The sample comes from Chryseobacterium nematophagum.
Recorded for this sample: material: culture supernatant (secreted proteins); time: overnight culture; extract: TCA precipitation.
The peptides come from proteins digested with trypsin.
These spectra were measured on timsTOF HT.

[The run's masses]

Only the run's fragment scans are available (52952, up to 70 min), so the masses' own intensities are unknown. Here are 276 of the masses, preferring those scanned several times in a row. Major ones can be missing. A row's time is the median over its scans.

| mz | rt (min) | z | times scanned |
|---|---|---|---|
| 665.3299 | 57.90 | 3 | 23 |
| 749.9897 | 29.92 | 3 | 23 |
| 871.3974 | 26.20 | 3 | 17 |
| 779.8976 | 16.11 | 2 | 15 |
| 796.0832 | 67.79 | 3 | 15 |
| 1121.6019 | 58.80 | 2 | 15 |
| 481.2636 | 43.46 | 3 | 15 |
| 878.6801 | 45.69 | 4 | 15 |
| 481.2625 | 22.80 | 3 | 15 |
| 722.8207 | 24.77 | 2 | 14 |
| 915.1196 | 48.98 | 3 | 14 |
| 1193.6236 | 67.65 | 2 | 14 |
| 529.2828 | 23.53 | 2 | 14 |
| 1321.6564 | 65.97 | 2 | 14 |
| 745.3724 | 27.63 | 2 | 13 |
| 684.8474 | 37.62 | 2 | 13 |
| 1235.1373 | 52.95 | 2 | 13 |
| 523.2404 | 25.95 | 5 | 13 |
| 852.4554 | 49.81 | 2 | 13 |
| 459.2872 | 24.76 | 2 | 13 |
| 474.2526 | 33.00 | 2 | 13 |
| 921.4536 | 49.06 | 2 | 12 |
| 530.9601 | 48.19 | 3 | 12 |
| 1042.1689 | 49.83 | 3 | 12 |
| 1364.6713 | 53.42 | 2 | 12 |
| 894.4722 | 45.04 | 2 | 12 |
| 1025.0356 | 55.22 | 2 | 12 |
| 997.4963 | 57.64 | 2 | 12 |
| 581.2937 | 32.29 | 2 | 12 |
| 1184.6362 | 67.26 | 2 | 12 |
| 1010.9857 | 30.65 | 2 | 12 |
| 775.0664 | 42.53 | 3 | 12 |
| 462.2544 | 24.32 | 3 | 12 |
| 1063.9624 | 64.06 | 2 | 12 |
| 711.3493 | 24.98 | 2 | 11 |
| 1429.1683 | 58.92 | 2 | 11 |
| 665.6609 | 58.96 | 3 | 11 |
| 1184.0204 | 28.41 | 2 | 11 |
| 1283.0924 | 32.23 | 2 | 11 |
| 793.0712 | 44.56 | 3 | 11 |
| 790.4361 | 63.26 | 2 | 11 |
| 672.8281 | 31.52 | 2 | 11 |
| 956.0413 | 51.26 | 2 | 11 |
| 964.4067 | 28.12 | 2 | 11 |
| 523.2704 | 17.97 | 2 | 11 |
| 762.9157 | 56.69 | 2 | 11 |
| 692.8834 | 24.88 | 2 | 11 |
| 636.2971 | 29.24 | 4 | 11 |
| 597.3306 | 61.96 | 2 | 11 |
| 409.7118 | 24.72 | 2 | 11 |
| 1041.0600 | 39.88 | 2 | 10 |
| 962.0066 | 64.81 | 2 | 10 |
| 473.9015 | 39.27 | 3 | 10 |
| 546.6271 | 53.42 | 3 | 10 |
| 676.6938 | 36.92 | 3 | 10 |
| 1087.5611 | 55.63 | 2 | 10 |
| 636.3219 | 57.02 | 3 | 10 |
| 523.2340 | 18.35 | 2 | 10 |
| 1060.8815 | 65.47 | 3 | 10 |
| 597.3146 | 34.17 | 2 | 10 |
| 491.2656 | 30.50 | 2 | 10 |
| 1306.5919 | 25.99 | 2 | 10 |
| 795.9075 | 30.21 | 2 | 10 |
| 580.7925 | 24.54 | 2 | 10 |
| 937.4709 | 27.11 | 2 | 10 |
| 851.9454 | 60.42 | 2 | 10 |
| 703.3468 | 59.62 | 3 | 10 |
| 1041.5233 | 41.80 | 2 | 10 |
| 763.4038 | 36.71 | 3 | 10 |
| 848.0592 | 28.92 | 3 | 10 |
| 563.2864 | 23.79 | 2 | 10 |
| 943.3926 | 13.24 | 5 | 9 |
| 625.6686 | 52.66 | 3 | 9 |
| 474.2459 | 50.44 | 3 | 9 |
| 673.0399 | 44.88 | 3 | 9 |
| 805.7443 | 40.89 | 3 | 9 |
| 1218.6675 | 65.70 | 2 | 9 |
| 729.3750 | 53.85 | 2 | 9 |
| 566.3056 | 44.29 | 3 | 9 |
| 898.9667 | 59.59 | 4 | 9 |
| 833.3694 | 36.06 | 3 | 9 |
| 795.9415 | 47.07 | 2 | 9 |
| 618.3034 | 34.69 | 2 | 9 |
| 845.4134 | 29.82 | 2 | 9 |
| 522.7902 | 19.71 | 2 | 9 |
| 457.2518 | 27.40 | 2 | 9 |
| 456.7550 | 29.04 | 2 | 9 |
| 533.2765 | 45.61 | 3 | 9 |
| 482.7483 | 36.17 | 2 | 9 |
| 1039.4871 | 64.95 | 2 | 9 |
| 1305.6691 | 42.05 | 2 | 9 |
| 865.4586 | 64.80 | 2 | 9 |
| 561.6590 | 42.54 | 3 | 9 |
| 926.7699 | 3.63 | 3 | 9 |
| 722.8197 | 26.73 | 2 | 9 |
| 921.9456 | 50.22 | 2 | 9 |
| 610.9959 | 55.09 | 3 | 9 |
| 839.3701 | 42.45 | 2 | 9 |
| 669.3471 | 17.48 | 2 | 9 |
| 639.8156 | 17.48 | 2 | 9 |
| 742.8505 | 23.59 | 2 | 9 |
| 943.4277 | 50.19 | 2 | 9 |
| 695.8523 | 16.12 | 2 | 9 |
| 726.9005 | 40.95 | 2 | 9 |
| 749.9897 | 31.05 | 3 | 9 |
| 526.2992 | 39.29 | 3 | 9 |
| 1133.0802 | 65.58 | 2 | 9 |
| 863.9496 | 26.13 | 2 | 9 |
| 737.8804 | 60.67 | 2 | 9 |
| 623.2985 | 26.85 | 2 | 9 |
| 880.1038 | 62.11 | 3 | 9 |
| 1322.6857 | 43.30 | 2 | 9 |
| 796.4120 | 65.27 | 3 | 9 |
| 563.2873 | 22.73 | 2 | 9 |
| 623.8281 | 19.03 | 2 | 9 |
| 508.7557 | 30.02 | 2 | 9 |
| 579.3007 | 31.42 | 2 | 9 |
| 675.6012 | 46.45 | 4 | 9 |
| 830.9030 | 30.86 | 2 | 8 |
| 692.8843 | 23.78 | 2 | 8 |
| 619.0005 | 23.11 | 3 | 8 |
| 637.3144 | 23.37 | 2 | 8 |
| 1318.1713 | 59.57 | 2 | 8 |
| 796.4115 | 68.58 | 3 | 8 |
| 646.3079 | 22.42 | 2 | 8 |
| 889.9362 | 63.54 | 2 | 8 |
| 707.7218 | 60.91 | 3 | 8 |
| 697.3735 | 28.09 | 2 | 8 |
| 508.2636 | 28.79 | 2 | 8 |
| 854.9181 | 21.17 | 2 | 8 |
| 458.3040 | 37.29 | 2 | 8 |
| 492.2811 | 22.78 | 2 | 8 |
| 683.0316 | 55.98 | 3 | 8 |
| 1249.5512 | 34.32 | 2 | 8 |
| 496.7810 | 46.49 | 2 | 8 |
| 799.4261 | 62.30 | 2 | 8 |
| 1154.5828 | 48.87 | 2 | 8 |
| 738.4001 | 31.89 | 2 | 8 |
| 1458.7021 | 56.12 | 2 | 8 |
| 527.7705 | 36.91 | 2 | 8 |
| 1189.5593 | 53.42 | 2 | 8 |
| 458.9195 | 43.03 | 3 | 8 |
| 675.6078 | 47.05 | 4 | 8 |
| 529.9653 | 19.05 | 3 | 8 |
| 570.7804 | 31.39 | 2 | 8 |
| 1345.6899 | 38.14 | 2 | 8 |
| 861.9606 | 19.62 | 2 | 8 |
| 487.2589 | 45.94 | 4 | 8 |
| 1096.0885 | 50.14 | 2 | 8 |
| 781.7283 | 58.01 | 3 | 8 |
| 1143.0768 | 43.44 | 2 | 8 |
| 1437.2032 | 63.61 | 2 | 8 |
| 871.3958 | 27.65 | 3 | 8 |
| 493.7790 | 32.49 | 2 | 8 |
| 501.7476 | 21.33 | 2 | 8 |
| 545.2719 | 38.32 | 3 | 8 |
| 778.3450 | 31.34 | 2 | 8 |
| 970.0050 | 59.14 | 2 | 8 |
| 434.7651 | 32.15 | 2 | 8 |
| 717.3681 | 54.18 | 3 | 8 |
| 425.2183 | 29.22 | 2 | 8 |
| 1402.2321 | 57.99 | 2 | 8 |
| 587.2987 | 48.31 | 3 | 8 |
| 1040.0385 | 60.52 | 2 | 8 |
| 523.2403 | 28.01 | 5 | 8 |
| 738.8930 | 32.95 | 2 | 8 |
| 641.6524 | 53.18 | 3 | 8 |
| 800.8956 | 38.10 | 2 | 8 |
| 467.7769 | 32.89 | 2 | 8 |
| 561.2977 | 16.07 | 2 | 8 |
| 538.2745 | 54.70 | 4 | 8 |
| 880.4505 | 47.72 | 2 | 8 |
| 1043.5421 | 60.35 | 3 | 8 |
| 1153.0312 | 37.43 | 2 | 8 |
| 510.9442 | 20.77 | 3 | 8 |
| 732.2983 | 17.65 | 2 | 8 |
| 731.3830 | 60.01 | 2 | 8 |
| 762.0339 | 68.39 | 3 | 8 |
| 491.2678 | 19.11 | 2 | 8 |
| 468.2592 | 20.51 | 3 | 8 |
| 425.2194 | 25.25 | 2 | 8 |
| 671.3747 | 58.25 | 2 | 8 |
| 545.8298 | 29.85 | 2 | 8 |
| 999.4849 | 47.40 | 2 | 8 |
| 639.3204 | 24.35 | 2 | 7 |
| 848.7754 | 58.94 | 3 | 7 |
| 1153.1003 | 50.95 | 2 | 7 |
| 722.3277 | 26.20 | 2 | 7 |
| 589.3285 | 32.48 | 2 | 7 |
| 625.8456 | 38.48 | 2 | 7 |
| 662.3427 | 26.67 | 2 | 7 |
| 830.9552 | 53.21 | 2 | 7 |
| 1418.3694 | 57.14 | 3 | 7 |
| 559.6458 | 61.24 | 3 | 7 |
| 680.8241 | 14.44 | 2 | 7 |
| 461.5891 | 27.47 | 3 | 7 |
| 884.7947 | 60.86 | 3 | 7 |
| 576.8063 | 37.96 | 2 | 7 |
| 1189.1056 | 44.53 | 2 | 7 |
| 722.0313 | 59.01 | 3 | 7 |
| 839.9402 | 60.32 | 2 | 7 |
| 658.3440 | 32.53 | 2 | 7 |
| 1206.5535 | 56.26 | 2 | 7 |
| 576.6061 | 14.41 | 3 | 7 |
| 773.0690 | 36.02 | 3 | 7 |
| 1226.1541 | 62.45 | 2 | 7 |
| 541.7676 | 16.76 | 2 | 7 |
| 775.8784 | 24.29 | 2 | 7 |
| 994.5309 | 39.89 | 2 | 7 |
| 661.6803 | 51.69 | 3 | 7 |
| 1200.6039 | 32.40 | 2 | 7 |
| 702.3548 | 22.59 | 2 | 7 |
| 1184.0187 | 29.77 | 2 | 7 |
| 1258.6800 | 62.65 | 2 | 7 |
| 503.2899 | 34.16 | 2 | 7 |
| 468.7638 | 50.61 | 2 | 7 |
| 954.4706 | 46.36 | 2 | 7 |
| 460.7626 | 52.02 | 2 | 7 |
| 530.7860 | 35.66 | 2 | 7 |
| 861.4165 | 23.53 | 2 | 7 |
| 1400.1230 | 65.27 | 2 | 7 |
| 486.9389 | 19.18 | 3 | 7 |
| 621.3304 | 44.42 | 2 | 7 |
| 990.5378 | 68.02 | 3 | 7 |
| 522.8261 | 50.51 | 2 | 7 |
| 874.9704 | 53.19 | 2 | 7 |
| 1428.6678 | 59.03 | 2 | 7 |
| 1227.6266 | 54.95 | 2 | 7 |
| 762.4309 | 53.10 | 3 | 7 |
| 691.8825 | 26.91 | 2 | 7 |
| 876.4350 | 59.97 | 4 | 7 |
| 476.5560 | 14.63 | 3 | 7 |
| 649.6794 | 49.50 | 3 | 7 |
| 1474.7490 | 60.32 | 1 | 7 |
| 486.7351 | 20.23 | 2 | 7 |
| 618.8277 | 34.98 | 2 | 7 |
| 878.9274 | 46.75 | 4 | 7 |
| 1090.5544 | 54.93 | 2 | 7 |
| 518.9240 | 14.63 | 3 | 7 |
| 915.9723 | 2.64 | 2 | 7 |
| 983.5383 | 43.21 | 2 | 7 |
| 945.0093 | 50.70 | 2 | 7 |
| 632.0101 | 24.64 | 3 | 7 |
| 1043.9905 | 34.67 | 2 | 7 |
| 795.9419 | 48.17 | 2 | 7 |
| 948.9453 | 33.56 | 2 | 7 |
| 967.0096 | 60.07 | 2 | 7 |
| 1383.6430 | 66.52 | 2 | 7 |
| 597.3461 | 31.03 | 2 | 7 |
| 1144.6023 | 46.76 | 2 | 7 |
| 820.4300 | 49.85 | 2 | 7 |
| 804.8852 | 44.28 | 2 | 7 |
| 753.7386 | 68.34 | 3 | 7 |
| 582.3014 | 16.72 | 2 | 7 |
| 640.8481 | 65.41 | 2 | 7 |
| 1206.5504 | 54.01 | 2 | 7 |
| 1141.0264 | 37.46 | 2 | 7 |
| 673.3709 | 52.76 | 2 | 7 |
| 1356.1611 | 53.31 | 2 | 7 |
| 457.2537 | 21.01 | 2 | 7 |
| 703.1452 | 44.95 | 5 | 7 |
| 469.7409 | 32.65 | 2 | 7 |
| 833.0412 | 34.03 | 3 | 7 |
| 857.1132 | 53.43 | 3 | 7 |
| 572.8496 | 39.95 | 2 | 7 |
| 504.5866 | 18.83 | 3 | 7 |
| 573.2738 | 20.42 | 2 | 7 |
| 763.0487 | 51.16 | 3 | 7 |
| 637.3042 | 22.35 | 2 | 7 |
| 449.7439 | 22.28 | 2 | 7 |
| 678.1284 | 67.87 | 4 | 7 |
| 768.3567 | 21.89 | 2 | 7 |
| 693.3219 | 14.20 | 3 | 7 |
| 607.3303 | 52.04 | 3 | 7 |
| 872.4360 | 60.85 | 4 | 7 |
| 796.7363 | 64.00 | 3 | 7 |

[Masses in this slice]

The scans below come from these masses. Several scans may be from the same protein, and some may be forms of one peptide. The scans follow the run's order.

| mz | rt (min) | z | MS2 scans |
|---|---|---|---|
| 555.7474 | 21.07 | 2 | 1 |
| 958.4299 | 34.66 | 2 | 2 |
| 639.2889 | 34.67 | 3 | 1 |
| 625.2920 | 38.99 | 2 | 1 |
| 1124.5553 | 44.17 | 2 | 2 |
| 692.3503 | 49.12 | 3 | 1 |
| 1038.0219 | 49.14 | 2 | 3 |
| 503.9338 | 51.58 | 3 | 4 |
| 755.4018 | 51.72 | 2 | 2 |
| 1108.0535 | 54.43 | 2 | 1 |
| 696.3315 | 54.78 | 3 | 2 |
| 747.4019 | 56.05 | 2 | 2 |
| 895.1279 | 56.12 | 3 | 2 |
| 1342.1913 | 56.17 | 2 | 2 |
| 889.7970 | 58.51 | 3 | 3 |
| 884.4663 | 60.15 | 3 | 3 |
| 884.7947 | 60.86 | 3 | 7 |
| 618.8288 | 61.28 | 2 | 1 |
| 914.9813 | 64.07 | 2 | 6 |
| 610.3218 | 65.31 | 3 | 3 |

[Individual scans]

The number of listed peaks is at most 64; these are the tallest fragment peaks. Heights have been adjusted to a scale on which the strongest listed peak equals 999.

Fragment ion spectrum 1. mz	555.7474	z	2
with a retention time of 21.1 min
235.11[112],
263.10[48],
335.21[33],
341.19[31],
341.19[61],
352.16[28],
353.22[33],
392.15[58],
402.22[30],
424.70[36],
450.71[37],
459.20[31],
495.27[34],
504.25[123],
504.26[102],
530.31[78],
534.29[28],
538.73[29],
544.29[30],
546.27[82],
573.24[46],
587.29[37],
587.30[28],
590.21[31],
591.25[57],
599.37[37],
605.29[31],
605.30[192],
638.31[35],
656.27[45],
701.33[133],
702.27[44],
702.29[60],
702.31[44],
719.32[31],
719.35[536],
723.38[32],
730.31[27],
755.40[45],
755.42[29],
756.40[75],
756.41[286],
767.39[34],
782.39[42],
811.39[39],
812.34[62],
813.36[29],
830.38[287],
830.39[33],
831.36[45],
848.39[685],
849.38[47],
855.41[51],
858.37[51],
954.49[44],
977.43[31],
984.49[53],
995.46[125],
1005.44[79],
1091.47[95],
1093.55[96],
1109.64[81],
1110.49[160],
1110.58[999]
Possible sequences:
* DFENTYGHK - 0.99
From: Serine hydroxymethyltransferase (glyA, A0A3M7LB75)
Annotated peaks:
341.19: y(3) +GHK
504.25: y(4) +Y
605.30: y(5) +T
719.35: y(6) +N
848.39: y(7) +E
424.70: y(7)(2+)
995.46: y(8) +F
263.10: b(2) +DF
392.15: b(3) +E
587.29: y(5)-H2O
701.33: y(6)-H2O
830.38: y(7)-H2O
831.36: y(7)-NH3
977.43: y(8)-H2O
590.21: b(5)-NH3
235.11: a(2)
1110.49: prec
459.20: int. TYGH

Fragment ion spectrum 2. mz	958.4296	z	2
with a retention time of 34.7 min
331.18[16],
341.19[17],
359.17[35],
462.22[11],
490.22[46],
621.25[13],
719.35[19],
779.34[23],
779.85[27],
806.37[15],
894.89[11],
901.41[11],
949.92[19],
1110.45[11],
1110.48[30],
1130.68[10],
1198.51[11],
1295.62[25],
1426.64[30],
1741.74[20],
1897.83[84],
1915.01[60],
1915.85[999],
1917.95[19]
Possible sequences:
* GGMIMMGKDFENTYGHK - 0.90
From: Serine hydroxymethyltransferase (glyA, A0A3M7LB75)
Annotated peaks:
341.19: y(3) +GHK
719.35: y(6) +NTY
1110.48: y(9) +DFE
1295.62: y(11) +GK
1426.64: y(12) +M
779.34: y(13)(2+) +M
901.41: y(15)(2+) +MI
359.17: b(4)
490.22: b(5) +M
621.25: b(6) +M
806.37: b(8) +GK
331.18: a(4)
949.92: prec-NH3(2+)
1915.85: prec

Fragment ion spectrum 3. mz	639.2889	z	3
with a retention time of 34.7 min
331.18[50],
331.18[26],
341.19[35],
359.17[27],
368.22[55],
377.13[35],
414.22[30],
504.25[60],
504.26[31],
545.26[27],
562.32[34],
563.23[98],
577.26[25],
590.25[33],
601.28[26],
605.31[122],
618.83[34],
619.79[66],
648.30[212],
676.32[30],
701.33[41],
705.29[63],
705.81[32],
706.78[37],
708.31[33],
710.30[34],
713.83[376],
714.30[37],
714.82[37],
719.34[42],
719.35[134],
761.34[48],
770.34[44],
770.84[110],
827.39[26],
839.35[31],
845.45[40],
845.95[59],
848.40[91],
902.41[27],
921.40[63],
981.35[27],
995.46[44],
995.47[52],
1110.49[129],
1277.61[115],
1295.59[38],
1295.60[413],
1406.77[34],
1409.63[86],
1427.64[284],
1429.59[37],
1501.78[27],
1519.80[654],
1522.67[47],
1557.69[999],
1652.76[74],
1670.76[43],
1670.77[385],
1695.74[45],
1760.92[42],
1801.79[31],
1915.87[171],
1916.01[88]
The same neutral mass as scan 2, at another charge and at about the same time. Recurring here: that scan's b(4), y(3), y(6), y(9) and y(11).
Possible sequences:
* GGMIMMGKDFENTYGHK - 0.99
From: Serine hydroxymethyltransferase (glyA, A0A3M7LB75)
Annotated peaks:
341.19: y(3) +GHK
504.25: y(4) +Y
605.31: y(5) +T
719.35: y(6) +N
848.40: y(7) +E
995.46: y(8) +F
1110.49: y(9) +D
619.79: y(10)(2+) +K
1295.60: y(11) +G
648.30: y(11)(2+)
713.83: y(12)(2+) +M
1557.69: y(13) +M
1670.77: y(14) +I
1801.79: y(15) +M
601.28: y(15)(3+)
359.17: b(4)
921.40: b(9)
701.33: y(6)-H2O
1277.61: y(11)-H2O
1409.63: y(12)-NH3
770.34: y(13)-H2O(2+)
770.84: y(13)-NH3(2+)
1652.76: y(14)-H2O
590.25: b(11)-H2O(2+)
331.18: a(4)

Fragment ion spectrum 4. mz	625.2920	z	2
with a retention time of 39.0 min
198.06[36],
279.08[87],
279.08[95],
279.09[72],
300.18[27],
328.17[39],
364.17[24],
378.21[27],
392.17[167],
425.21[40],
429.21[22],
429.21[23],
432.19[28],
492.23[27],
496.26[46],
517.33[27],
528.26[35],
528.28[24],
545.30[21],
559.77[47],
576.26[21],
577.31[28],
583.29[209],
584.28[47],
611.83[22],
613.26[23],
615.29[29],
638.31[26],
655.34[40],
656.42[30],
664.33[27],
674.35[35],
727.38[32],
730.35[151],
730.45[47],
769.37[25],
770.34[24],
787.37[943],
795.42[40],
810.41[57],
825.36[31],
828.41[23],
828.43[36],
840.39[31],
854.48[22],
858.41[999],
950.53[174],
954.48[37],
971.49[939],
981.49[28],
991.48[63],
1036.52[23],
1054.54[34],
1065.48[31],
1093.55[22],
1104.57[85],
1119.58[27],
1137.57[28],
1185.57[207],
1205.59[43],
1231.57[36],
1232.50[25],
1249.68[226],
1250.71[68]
Possible sequences:
* MM(ox)IAGFSAYSR - 0.95
From: Serine hydroxymethyltransferase (glyA, A0A3M7LB75)
Annotated peaks:
425.21: y(3) +YSR
496.26: y(4) +A
583.29: y(5) +S
730.35: y(6) +F
787.37: y(7) +G
858.41: y(8) +A
971.49: y(9) +I
559.77: y(10)(2+) +M(ox)
279.08: b(2) +MM(ox)
392.17: b(3) +I
825.36: b(8)
769.37: y(7)-H2O
770.34: y(7)-NH3
954.48: y(9)-NH3
1054.54: y(10)-CH4SO
328.17: b(3)-CH4SO
364.17: a(3)
Likely co-fragmented peptide: NSVGYNVGLSLK, 2+, precursor 625.84. Ions: y(5) 517.33, y(7) 730.45, y(9) 950.53, b(10) 991.48, b(11) 1104.57

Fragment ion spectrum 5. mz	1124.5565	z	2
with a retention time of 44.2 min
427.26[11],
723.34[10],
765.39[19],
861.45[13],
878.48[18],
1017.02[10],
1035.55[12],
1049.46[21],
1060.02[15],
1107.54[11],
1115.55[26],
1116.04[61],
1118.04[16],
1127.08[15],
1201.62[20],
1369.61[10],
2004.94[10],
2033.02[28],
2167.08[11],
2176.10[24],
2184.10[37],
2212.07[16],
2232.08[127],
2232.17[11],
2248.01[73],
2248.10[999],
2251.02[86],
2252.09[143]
Possible sequences:
* QSHGLELIASENFVSENVM(ox)K - 0.60
From: Serine hydroxymethyltransferase (glyA, A0A3M7LB75), if the peptide is right
Annotated peaks:
723.34: y(6)
2033.02: y(18)
765.39: b(7)
878.48: b(8) +I
861.45: b(8)-NH3
1115.55: prec-H2O(2+)
1116.04: prec-NH3(2+)
2248.10: prec

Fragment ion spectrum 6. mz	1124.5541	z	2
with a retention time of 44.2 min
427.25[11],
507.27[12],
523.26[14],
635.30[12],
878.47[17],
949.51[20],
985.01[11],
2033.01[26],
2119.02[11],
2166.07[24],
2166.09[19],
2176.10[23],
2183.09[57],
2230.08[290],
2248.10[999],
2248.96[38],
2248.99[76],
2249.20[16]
Possible sequences:
* QSHGLELIASENFVSENVM(ox)K - 0.60
From: Serine hydroxymethyltransferase (glyA, A0A3M7LB75), if the peptide is right
Annotated peaks:
2033.01: y(18)
523.26: b(5)
878.47: b(8) +ELI
949.51: b(9) +A
2248.10: prec

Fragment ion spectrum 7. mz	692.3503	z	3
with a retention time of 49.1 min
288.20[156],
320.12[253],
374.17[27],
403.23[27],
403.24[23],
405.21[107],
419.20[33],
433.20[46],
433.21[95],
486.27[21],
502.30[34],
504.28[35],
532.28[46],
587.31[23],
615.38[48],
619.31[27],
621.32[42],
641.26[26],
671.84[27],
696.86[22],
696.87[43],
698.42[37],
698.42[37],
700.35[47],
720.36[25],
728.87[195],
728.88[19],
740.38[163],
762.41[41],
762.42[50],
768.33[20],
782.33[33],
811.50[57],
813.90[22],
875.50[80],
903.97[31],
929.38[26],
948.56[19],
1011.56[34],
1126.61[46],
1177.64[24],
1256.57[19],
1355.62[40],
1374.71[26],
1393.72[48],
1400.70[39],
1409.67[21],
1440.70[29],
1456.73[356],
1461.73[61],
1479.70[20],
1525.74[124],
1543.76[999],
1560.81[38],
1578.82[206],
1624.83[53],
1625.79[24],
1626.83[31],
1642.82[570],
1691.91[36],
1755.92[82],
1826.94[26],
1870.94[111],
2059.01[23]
Possible sequences:
* GFDIVSGGTDNHLM(ox)LVDLR - 0.99
From: Serine hydroxymethyltransferase (glyA, A0A3M7LB75)
Annotated peaks:
288.20: y(2) +LR
403.23: y(3) +D
502.30: y(4) +V
615.38: y(5) +L
762.42: y(6) +M(ox)
875.50: y(7) +L
1126.61: y(9) +NH
621.32: y(10)(2+) +D
671.84: y(11)(2+) +T
700.35: y(12)(2+) +G
1456.73: y(13) +G
728.87: y(13)(2+)
1543.76: y(14) +S
1642.82: y(15) +V
1755.92: y(16) +I
1870.94: y(17) +D
320.12: b(3) +GFD
433.21: b(4) +I
532.28: b(5) +V
619.31: b(6) +S
698.42: y(6)-CH4SO
811.50: y(7)-CH4SO
948.56: y(8)-CH4SO
1177.64: y(10)-CH4SO
696.87: y(13)-CH4SO(2+)
1525.74: y(14)-H2O
1578.82: y(15)-CH4SO
1624.83: y(15)-H2O
1625.79: y(15)-NH3
1691.91: y(16)-CH4SO
405.21: a(4)
504.28: a(5)

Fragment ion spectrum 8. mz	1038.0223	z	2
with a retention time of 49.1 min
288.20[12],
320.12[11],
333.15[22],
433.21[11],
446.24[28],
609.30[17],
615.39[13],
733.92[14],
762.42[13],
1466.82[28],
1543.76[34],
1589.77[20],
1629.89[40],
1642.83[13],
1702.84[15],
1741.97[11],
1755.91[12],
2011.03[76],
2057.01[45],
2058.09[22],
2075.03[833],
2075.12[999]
The same neutral mass as scan 7, in a different charge state and at about the same time. Recurring here: scan 7's b(3), b(4), y(2), y(5), y(6), y(14), y(15) and y(16).
Possible sequences:
* GFDIVSGGTDNHLM(ox)LVDLR - 0.90
From: Serine hydroxymethyltransferase (glyA, A0A3M7LB75)
Annotated peaks:
288.20: y(2) +LR
615.39: y(5) +LVD
762.42: y(6) +M(ox)
1543.76: y(14)
1642.83: y(15) +V
1755.91: y(16) +I
320.12: b(3) +GFD
433.21: b(4) +I
2075.03: prec
Likely co-fragmented peptide: NFAIYPNPSKDEVNILLK, 2+, precursor 1038.07. Ions: b(3) 333.15, b(4) 446.24, b(5) 609.30, y(13) 1466.82, b(14) 1589.77, y(14) 1629.89, b(15) 1702.84

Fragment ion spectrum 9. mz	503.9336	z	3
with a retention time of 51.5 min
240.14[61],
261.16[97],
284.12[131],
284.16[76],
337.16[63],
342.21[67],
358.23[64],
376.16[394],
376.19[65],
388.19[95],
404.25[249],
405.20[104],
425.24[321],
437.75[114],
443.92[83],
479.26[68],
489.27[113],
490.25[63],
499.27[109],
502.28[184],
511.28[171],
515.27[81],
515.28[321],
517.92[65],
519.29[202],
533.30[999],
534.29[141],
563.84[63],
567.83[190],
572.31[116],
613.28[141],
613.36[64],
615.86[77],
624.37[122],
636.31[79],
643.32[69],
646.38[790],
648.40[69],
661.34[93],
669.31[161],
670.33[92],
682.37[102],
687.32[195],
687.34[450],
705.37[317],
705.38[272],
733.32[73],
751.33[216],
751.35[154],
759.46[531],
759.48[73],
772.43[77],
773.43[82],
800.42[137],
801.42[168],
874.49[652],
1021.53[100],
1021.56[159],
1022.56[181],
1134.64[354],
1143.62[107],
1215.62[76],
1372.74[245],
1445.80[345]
Possible sequences:
* M(ox)DIIFDLIEKEK - 0.99
From: Serine hydroxymethyltransferase (glyA, A0A3M7LB75)
Annotated peaks:
404.25: y(3) +KEK
533.30: y(4) +E
646.38: y(5) +I
759.46: y(6) +L
874.49: y(7) +D
437.75: y(7)(2+)
1021.56: y(8) +F
511.28: y(8)(2+)
1134.64: y(9) +I
567.83: y(9)(2+)
624.37: y(10)(2+) +I
376.16: b(3) +M(ox)DI
636.31: b(5) +IF
751.33: b(6) +D
515.28: y(4)-H2O
502.28: y(8)-H2O(2+)
615.86: y(10)-NH3(2+)
425.24: b(4)-CH4SO
572.31: b(5)-CH4SO
687.34: b(6)-CH4SO
733.32: b(6)-H2O
800.42: b(7)-CH4SO
261.16: int. IF
489.27: int. DIIF
1022.56: y(8) 13C

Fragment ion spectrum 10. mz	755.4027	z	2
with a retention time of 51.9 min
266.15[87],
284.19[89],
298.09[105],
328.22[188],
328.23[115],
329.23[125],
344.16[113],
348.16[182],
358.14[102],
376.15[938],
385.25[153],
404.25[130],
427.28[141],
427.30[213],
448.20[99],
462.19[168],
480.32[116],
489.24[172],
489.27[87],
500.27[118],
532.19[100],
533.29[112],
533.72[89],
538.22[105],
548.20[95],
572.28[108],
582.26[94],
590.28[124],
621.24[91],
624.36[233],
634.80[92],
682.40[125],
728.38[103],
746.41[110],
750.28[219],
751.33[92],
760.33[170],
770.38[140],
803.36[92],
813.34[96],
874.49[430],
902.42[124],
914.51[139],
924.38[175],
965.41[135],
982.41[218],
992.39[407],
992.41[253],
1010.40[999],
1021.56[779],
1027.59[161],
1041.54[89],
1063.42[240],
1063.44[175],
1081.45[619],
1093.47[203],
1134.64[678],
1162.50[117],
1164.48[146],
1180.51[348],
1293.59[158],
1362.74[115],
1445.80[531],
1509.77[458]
Same neutral mass as scan 9, at another charge and at about the same time. Recurring here: scan 9's b(3), b(6), y(3), y(4), y(7), y(8), y(9) and y(10)(2+).
Possible sequences:
* M(ox)DIIFDLIEKEK - 0.99
From: Serine hydroxymethyltransferase (glyA, A0A3M7LB75)
Annotated peaks:
404.25: y(3) +KEK
533.29: y(4) +E
874.49: y(7) +DLI
1021.56: y(8) +F
1134.64: y(9) +I
624.36: y(10)(2+) +I
1362.74: y(11) +D
376.15: b(3) +M(ox)DI
489.24: b(4) +I
751.33: b(6) +FD
358.14: b(3)-H2O
348.16: a(3)
489.27: int. DIIF
500.27: int. IEKE

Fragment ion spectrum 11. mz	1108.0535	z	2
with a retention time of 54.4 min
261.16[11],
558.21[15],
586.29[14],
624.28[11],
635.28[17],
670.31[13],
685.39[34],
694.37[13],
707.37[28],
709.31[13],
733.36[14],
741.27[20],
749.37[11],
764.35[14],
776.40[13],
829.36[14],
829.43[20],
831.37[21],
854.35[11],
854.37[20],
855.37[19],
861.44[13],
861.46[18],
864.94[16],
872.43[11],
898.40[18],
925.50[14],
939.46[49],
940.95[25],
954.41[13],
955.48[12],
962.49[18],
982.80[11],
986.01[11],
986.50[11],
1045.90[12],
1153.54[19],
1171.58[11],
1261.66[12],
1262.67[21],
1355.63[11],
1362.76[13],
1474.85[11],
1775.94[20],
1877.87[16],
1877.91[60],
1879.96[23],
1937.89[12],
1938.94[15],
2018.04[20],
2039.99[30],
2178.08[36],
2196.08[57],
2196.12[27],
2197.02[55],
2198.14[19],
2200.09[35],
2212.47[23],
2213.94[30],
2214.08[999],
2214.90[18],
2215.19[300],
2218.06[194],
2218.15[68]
Possible sequences:
* (pyro)-QSHGLELIASENFVSENVMK - 0.60
From: Serine hydroxymethyltransferase (glyA, A0A3M7LB75), if the peptide is right
Annotated peaks:
1879.96: y(17)
635.28: b(6)
861.46: b(8) +LI
1937.89: b(18)

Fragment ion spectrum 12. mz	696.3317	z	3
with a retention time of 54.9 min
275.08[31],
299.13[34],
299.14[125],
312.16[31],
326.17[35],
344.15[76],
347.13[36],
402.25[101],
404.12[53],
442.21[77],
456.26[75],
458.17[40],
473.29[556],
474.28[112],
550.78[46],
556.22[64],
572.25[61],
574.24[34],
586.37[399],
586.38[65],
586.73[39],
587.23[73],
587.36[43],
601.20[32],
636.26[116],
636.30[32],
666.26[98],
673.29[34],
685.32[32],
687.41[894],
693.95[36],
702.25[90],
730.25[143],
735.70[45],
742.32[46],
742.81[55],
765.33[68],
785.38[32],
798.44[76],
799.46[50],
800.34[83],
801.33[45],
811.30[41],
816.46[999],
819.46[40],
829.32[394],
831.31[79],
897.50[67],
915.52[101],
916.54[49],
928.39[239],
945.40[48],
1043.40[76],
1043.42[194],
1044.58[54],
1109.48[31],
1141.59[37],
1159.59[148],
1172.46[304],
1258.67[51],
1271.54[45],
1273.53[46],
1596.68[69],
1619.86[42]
Possible sequences:
* YYGGC(cam)EVVDEVETLAINR - 0.99
From: Serine hydroxymethyltransferase (glyA, A0A3M7LB75)
Annotated peaks:
402.25: y(3) +INR
473.29: y(4) +A
586.37: y(5) +L
687.41: y(6) +T
816.46: y(7) +E
915.52: y(8) +V
1044.58: y(9) +E
1159.59: y(10) +D
1258.67: y(11) +V
601.20: b(5)
730.25: b(6) +E
829.32: b(7) +V
928.39: b(8) +V
1043.42: b(9) +D
1172.46: b(10) +E
1271.54: b(11) +V
456.26: y(4)-NH3
798.44: y(7)-H2O
897.50: y(8)-H2O
1141.59: y(10)-H2O
811.30: b(7)-H2O
1596.68: b(14)-H2O
299.14: a(2)
702.25: a(6)
801.33: a(7)
275.08: int. GGC(cam)
344.15: int. VDE
404.12: int. GGC(cam)E

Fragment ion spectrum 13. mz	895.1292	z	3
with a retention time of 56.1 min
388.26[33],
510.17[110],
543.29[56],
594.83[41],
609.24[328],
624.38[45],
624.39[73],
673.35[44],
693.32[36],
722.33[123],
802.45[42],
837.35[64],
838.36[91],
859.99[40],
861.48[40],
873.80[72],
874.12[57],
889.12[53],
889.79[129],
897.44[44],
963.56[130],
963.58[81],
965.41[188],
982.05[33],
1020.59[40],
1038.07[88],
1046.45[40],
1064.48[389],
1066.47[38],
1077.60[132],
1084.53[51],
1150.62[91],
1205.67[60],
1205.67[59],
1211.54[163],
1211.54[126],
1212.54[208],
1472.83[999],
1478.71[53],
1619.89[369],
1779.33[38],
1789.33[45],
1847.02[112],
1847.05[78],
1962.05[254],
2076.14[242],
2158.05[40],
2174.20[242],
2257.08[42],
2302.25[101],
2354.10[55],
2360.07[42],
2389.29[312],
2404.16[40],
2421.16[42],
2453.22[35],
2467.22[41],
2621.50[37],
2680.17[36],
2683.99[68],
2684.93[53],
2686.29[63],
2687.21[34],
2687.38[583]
Possible sequences:
* M(ox)M(ox)SQVLDGAVFPGIQGGPLEHVIAGK - 0.99
From: Serine hydroxymethyltransferase (glyA, A0A3M7LB75)
Annotated peaks:
388.26: y(4)
624.38: y(6) +HV
963.56: y(9) +PLE
1020.59: y(10) +G
1077.60: y(11) +G
1205.67: y(12) +Q
1472.83: y(15) +PGI
1619.89: y(16) +F
859.99: y(17)(2+) +V
1847.02: y(19) +GA
1962.05: y(20) +D
1038.07: y(21)(2+) +L
2174.20: y(22) +V
2302.25: y(23) +Q
2389.29: y(24) +S
510.17: b(4)
609.24: b(5) +V
722.33: b(6) +L
837.35: b(7) +D
965.41: b(9) +GA
1064.48: b(10) +V
1211.54: b(11) +F
1478.71: b(14) +PGI
594.83: y(12)-NH3(2+)
1046.45: b(10)-H2O
873.80: prec-CH4SO(3+)
889.12: prec-H2O(3+)

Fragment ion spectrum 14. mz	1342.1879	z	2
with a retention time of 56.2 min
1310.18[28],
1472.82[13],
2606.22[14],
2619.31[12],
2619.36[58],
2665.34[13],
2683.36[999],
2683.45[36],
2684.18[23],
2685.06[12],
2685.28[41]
Possible sequences:
* M(ox)M(ox)SQVLDGAVFPGIQGGPLEHVIAGK - 0.60
From: Serine hydroxymethyltransferase (glyA, A0A3M7LB75), if the peptide is right
Annotated peaks:
1472.82: y(15)
1310.18: prec-CH4SO(2+)
2683.36: prec

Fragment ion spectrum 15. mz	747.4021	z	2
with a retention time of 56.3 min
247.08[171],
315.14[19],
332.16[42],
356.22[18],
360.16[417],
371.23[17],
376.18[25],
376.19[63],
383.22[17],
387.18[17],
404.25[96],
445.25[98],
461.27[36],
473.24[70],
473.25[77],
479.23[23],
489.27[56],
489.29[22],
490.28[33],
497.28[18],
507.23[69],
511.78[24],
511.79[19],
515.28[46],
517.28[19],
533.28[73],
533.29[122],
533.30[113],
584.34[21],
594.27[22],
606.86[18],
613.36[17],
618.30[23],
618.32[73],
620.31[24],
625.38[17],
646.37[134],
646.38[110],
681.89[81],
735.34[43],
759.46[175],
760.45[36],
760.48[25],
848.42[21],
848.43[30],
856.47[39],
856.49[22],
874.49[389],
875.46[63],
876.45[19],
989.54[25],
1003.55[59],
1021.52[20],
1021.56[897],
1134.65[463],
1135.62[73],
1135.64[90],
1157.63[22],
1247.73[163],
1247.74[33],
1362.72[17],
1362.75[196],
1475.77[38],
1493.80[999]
Compared with scan 9, this peptide measures about 15.99 Da lighter. Recurring here: that scan's y(3), y(4), y(5), y(6), y(7), y(8) and y(9). Shifted by that mass: scan 9's b(3) to 360.16, b(5) to 620.31, b(6) to 735.34.
Possible sequences:
* MDIIFDLIEKEK - 0.99
From: Serine hydroxymethyltransferase (glyA, A0A3M7LB75)
Annotated peaks:
404.25: y(3) +KEK
533.29: y(4) +E
646.37: y(5) +I
759.46: y(6) +L
874.49: y(7) +D
1021.56: y(8) +F
1134.65: y(9) +I
1247.73: y(10) +I
1362.75: y(11) +D
681.89: y(11)(2+)
247.08: b(2) +MD
360.16: b(3) +I
473.24: b(4) +I
620.31: b(5) +F
735.34: b(6) +D
848.42: b(7) +L
515.28: y(4)-H2O
371.23: y(6)-H2O(2+)
856.49: y(7)-H2O
1003.55: y(8)-H2O
332.16: a(3)
445.25: a(4)
1493.80: prec
356.22: int. LIE
489.27: int. DIIF

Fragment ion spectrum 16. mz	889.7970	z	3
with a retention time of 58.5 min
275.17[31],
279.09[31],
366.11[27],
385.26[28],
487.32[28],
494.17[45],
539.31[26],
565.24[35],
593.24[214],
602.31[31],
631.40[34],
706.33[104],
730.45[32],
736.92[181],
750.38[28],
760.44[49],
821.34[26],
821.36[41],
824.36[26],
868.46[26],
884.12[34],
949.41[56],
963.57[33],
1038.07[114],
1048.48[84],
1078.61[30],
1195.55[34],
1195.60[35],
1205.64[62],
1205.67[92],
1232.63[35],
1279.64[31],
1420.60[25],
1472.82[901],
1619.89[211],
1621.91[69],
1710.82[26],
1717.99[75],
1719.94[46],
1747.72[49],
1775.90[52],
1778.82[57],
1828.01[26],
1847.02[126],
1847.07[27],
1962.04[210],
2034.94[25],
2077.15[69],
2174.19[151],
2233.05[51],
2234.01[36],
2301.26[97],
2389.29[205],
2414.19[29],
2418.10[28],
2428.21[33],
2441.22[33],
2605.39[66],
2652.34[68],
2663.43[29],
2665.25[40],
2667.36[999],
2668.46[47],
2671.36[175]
Relative to scan 13, this peptide measures about 16.00 Da lighter. Recurring here: that scan's y(12), y(15), y(16), y(19), y(20), y(21)(2+), y(22) and y(24). Shifted by that mass: scan 13's b(4) to 494.17, b(5) to 593.24, b(6) to 706.33, b(7) to 821.36, b(9) to 949.41.
Possible sequences:
* MM(ox)SQVLDGAVFPGIQGGPLEHVIAGK - 0.50
* M(ox)MSQVLDGAVFPGIQGGPLEHVIAGK - 0.45
From: Serine hydroxymethyltransferase (glyA, A0A3M7LB75)
Annotated peaks under the best match:
275.17: y(3) +AGK
487.32: y(5) +VI
963.57: y(9)
539.31: y(11)(2+) +GG
1205.67: y(12) +Q
1472.82: y(15) +PGI
736.92: y(15)(2+)
1619.89: y(16) +F
1847.02: y(19) +GAV
1962.04: y(20) +D
1038.07: y(21)(2+) +L
2174.19: y(22) +V
2389.29: y(24) +SQ
279.09: b(2) +MM(ox)
366.11: b(3) +S
494.17: b(4) +Q
593.24: b(5) +V
706.33: b(6) +L
821.36: b(7) +D
949.41: b(9) +GA
1048.48: b(10) +V
1195.55: b(11) +F
1232.63: b(24)(2+)
1078.61: y(22)-H2O(2+)
868.46: prec-CH4SO(3+)
884.12: prec-NH3(3+)
2667.36: prec

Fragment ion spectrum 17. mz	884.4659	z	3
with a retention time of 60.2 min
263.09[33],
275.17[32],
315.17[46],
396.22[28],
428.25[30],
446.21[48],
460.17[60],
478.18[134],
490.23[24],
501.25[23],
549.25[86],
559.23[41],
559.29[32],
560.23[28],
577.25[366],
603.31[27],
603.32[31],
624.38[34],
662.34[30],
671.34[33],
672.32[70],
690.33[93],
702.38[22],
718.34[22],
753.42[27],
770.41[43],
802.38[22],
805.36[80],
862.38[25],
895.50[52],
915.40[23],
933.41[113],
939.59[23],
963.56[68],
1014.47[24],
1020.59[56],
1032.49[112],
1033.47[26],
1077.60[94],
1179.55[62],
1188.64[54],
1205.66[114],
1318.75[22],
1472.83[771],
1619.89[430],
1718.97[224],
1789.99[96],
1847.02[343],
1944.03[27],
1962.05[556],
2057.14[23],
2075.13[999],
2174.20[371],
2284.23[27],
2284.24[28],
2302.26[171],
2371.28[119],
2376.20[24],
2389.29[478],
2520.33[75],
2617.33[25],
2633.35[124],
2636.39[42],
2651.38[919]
Against scan 13, the neutral mass is about 31.99 Da lighter. Shared peaks include that scan's y(12), y(15), y(16), y(19), y(20), y(22), y(23) and y(24). Moved by the same mass: scan 13's b(4) to 478.18, b(5) to 577.25, b(6) to 690.33, b(7) to 805.36, b(9) to 933.41.
Possible sequences:
* MMSQVLDGAVFPGIQGGPLEHVIAGK - 0.99
From: Serine hydroxymethyltransferase (glyA, A0A3M7LB75)
Annotated peaks:
275.17: y(3) +AGK
624.38: y(6) +HVI
753.42: y(7) +E
963.56: y(9) +PL
1020.59: y(10) +G
1077.60: y(11) +G
1205.66: y(12) +Q
1318.75: y(13) +I
1472.83: y(15) +PG
1619.89: y(16) +F
1718.97: y(17) +V
1789.99: y(18) +A
895.50: y(18)(2+)
1847.02: y(19) +G
1962.05: y(20) +D
2075.13: y(21) +L
2174.20: y(22) +V
2302.26: y(23) +Q
2389.29: y(24) +S
2520.33: y(25) +M
263.09: b(2) +MM
478.18: b(4) +SQ
577.25: b(5) +V
690.33: b(6) +L
805.36: b(7) +D
862.38: b(8) +G
933.41: b(9) +A
1032.49: b(10) +V
1179.55: b(11) +F
1188.64: y(12)-NH3
1944.03: y(20)-H2O
2057.14: y(21)-H2O
2284.24: y(23)-H2O
2371.28: y(24)-H2O
460.17: b(4)-H2O
559.23: b(5)-H2O
560.23: b(5)-NH3
672.32: b(6)-H2O
915.40: b(9)-H2O
1014.47: b(10)-H2O
549.25: a(5)
662.34: a(6)
2651.38: prec
315.17: int. SQV
396.22: int. PGIQ
428.25: int. SQVL
446.21: int. MSQV

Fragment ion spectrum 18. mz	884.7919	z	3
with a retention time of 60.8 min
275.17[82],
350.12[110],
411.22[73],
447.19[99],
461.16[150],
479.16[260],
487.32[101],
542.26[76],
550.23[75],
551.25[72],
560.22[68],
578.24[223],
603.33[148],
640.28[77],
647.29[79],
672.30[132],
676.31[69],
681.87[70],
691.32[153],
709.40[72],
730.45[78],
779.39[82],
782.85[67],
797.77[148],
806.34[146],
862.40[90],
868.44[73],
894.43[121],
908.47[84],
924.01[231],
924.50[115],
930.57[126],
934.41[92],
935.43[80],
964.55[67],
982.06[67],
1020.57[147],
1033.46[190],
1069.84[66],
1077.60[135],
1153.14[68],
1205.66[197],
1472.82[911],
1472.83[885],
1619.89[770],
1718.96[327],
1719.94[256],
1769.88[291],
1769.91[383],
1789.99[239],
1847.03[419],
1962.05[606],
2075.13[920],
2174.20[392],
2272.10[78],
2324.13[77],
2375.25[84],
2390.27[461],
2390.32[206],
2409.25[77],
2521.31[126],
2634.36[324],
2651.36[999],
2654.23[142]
Against scan 17, the neutral mass is about 0.98 Da heavier. Recurring here: that scan's y(15), y(16), y(17), y(18), y(19), y(20), y(21) and y(22). Shifted by that mass: scan 17's b(4) to 479.16, b(5) to 578.24, b(6) to 691.32, b(7) to 806.34, b(9) to 934.41.
Possible sequences:
* MMSQ(deam)VLDGAVFPGIQGGPLEHVIAGK - 0.98
From: Serine hydroxymethyltransferase (glyA, A0A3M7LB75)
Annotated peaks:
275.17: y(3) +AGK
487.32: y(5) +VI
1020.57: y(10)
1077.60: y(11) +G
1205.66: y(12) +Q
603.33: y(12)(2+)
1472.82: y(15) +PGI
1619.89: y(16) +F
1718.96: y(17) +V
1789.99: y(18) +A
1847.03: y(19) +G
924.01: y(19)(2+)
1962.05: y(20) +D
2075.13: y(21) +L
2174.20: y(22) +V
2390.27: y(24) +SQ(deam)
2521.31: y(25) +M
350.12: b(3) +MMS
479.16: b(4) +Q(deam)
578.24: b(5) +V
691.32: b(6) +L
806.34: b(7) +D
934.41: b(9) +GA
1033.46: b(10) +V
461.16: b(4)-H2O
560.22: b(5)-H2O
447.19: int. MSQ(deam)V

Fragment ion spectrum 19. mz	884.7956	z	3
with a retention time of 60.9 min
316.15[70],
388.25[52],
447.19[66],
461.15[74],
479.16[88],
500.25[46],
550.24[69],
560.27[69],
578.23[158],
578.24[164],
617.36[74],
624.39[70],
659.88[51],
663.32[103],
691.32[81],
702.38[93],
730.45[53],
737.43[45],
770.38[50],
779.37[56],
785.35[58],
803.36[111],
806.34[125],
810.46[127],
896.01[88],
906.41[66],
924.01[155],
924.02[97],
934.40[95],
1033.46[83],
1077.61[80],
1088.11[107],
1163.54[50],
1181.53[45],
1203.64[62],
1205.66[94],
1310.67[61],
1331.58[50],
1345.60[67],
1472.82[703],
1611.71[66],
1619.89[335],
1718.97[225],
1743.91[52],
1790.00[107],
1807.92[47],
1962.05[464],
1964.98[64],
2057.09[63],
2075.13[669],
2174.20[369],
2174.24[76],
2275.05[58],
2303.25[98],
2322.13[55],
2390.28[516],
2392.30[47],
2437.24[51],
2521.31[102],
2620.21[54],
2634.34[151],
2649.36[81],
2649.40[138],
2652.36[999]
The same precursor as scan 18 and at about the same time. Shared peaks include that scan's y(17), y(18), y(19)(2+), y(20), y(21), y(22), y(24) and y(25).
Possible sequences:
* MMSQ(deam)VLDGAVFPGIQGGPLEHVIAGK - 0.95
From: Serine hydroxymethyltransferase (glyA, A0A3M7LB75)
Annotated peaks:
388.25: y(4)
624.39: y(6) +HV
1077.61: y(11)
1205.66: y(12) +Q
659.88: y(13)(2+) +I
1472.82: y(15) +PG
1619.89: y(16) +F
810.46: y(16)(2+)
1718.97: y(17) +V
1790.00: y(18) +A
924.01: y(19)(2+) +G
1962.05: y(20) +D
2075.13: y(21) +L
2174.20: y(22) +V
2303.25: y(23) +Q(deam)
2390.28: y(24) +S
2521.31: y(25) +M
479.16: b(4)
578.23: b(5) +V
691.32: b(6) +L
806.34: b(7) +D
934.40: b(9) +GA
1033.46: b(10) +V
2057.09: y(21)-H2O
461.15: b(4)-H2O
550.24: a(5)
663.32: a(6)
906.41: a(9)
2652.36: prec
316.15: int. SQ(deam)V
447.19: int. MSQ(deam)V

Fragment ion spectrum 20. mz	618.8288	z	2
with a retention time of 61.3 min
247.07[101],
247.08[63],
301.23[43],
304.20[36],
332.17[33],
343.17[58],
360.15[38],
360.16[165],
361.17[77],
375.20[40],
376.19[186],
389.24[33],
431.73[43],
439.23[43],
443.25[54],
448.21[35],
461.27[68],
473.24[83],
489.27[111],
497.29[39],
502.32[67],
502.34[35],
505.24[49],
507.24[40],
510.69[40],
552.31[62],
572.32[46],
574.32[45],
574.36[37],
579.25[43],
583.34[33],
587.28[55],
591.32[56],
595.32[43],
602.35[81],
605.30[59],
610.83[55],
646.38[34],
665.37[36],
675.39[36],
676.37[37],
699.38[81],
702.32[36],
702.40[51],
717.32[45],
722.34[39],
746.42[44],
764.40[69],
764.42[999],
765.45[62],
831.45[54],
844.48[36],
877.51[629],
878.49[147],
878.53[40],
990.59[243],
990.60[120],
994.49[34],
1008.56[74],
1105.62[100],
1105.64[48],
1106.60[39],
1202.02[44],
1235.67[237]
Against scan 15, this peptide measures about 257.15 Da lighter. The peaks in common include that scan's b(2), b(3) and b(4). Shifted by that mass: scan 15's y(5) to 389.24 (y(3) here), y(6) to 502.32 (y(4) here), y(8) to 764.42 (y(6) here), y(9) to 877.51 (y(7) here), y(10) to 990.59 (y(8) here).
Possible sequences:
* MDIIFDLIEK - 0.99
From: Serine hydroxymethyltransferase (glyA, A0A3M7LB75)
Annotated peaks:
389.24: y(3) +IEK
502.32: y(4) +L
764.42: y(6) +FD
877.51: y(7) +I
990.59: y(8) +I
1105.62: y(9) +D
247.07: b(2) +MD
360.16: b(3) +I
473.24: b(4) +I
717.32: b(6)-H2O
332.17: a(3)
376.19: int. IFD
489.27: int. DIIF

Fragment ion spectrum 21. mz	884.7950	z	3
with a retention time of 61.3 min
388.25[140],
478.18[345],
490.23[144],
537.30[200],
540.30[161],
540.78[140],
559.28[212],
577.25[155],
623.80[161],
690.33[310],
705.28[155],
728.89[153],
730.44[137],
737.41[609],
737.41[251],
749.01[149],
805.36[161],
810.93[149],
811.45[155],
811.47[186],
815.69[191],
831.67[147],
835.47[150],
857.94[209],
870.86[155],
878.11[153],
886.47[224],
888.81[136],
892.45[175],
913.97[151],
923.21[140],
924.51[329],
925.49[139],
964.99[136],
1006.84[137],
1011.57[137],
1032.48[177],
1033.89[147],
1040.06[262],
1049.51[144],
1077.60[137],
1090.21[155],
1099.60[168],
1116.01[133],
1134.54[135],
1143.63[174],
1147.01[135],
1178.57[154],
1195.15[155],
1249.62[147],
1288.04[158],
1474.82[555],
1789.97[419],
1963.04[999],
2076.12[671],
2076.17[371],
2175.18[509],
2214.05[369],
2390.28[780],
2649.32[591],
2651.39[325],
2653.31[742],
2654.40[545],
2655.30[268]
The same precursor as scan 19 and at about the same time. A modification may sit on another residue here, which would move the fragments between the two sites. Recurring here: that scan's y(4), y(11) and y(24).
Possible sequences:
* MMSQVLDGAVFPGIQ(deam)GGPLEHVIAGK - 0.85
From: Serine hydroxymethyltransferase (glyA, A0A3M7LB75)
Annotated peaks:
388.25: y(4)
1077.60: y(11)
737.41: y(15)(2+)
810.93: y(16)(2+) +F
924.51: y(19)(2+) +GAV
1963.04: y(20) +D
2076.12: y(21) +L
2175.18: y(22) +V
2390.28: y(24) +SQ
478.18: b(4)
577.25: b(5) +V
690.33: b(6) +L
805.36: b(7) +D
1032.48: b(10) +GAV
728.89: y(15)-NH3(2+)

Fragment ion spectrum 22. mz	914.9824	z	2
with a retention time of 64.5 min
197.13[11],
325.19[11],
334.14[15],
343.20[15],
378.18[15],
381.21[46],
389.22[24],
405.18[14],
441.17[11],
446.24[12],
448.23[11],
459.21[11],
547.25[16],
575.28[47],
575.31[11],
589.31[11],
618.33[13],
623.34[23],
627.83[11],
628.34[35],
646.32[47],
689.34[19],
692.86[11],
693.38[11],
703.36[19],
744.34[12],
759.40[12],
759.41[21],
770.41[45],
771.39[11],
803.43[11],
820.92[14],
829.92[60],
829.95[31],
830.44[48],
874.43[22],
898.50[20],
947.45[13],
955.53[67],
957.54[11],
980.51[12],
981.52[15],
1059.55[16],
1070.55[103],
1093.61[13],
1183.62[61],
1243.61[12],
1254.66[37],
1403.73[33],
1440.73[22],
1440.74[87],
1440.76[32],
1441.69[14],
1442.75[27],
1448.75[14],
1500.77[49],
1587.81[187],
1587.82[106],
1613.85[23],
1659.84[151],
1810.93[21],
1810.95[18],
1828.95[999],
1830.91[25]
Possible sequences:
* AVAFGEALDGKFEIYAK - 0.99
From: Serine hydroxymethyltransferase (glyA, A0A3M7LB75)
Annotated peaks:
381.21: y(3) +YAK
623.34: y(5) +EI
770.41: y(6) +F
898.50: y(7) +K
955.53: y(8) +G
1070.55: y(9) +D
1183.62: y(10) +L
1254.66: y(11) +A
627.83: y(11)(2+)
1440.74: y(13) +GE
1587.81: y(14) +F
829.92: y(15)(2+) +A
389.22: b(4)
446.24: b(5) +G
575.28: b(6) +E
646.32: b(7) +A
759.41: b(8) +L
874.43: b(9) +D
1059.55: b(11) +GK
1448.75: b(14) +FEI
820.92: y(15)-H2O(2+)
618.33: a(7)
1828.95: prec
334.14: int. FGE

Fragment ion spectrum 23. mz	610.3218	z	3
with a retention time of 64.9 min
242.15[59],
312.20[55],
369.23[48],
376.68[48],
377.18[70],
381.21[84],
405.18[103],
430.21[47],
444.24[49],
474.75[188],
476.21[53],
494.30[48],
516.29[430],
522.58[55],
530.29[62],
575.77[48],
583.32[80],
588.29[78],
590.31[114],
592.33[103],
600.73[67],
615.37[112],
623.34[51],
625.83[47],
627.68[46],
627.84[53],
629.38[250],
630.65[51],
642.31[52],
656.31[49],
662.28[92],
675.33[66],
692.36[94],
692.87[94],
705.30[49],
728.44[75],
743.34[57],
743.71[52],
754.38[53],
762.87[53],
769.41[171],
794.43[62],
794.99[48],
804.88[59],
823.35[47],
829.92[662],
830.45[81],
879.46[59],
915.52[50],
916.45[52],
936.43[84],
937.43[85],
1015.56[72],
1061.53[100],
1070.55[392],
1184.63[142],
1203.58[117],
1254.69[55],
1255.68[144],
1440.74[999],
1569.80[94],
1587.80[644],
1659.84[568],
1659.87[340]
The same neutral mass as scan 22, in a different charge state and at about the same time. Shared peaks include scan 22's y(3), y(5), y(9), y(11), y(11)(2+), y(13), y(14) and y(15)(2+).
Possible sequences:
* AVAFGEALDGKFEIYAK - 0.99
From: Serine hydroxymethyltransferase (glyA, A0A3M7LB75)
Annotated peaks:
381.21: y(3) +YAK
494.30: y(4) +I
623.34: y(5) +E
1070.55: y(9)
592.33: y(10)(2+) +L
1254.69: y(11) +A
627.84: y(11)(2+)
692.36: y(12)(2+) +E
1440.74: y(13) +G
1587.80: y(14) +F
829.92: y(15)(2+) +A
879.46: y(16)(2+) +V
242.15: b(3) +AVA
530.29: b(11)(2+)
583.32: y(10)-H2O(2+)
1569.80: y(14)-H2O
405.18: int. AFGE

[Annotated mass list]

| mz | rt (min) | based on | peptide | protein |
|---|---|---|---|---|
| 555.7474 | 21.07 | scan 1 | DFENTYGHK | glyA |
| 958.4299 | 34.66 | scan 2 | GGMIMMGKDFENTYGHK | glyA |
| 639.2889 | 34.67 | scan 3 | GGMIMMGKDFENTYGHK | glyA |
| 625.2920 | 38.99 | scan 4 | MM(ox)IAGFSAYSR | glyA |
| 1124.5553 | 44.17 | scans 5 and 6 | QSHGLELIASENFVSENVM(ox)K (uncertain) | glyA, if the peptide is right |
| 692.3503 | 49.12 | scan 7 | GFDIVSGGTDNHLM(ox)LVDLR | glyA |
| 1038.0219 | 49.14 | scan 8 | GFDIVSGGTDNHLM(ox)LVDLR | glyA |
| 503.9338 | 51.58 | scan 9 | M(ox)DIIFDLIEKEK | glyA |
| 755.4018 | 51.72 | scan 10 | M(ox)DIIFDLIEKEK | glyA |
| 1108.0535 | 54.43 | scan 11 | (pyro)-QSHGLELIASENFVSENVMK (uncertain) | glyA, if the peptide is right |
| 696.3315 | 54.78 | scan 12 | YYGGC(cam)EVVDEVETLAINR | glyA |
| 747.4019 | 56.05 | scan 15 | MDIIFDLIEKEK | glyA |
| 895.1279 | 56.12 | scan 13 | M(ox)M(ox)SQVLDGAVFPGIQGGPLEHVIAGK | glyA |
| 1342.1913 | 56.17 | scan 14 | M(ox)M(ox)SQVLDGAVFPGIQGGPLEHVIAGK (uncertain) | glyA, if the peptide is right |
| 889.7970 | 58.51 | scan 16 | MM(ox)SQVLDGAVFPGIQGGPLEHVIAGK (site uncertain) | glyA |
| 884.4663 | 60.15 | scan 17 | MMSQVLDGAVFPGIQGGPLEHVIAGK | glyA |
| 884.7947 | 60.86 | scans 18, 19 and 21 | MMSQ(deam)VLDGAVFPGIQGGPLEHVIAGK | glyA |
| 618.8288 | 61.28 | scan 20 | MDIIFDLIEK | glyA |
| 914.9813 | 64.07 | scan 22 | AVAFGEALDGKFEIYAK | glyA |
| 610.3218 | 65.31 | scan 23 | AVAFGEALDGKFEIYAK | glyA |

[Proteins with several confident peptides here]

- Scans 1, 2, 3, 4, 7, 8, 9, 10, 12, 13, 15, 16, 17, 18, 19, 20, 21, 22 and 23: 9 peptides of Serine hydroxymethyltransferase (glyA, A0A3M7LB75). These scans cover residues 1-12, 53-70, 159-169, 226-242, 250-292 and 309-327 of its 421 residues. Scans 5, 6, 11 and 14 may belong here too.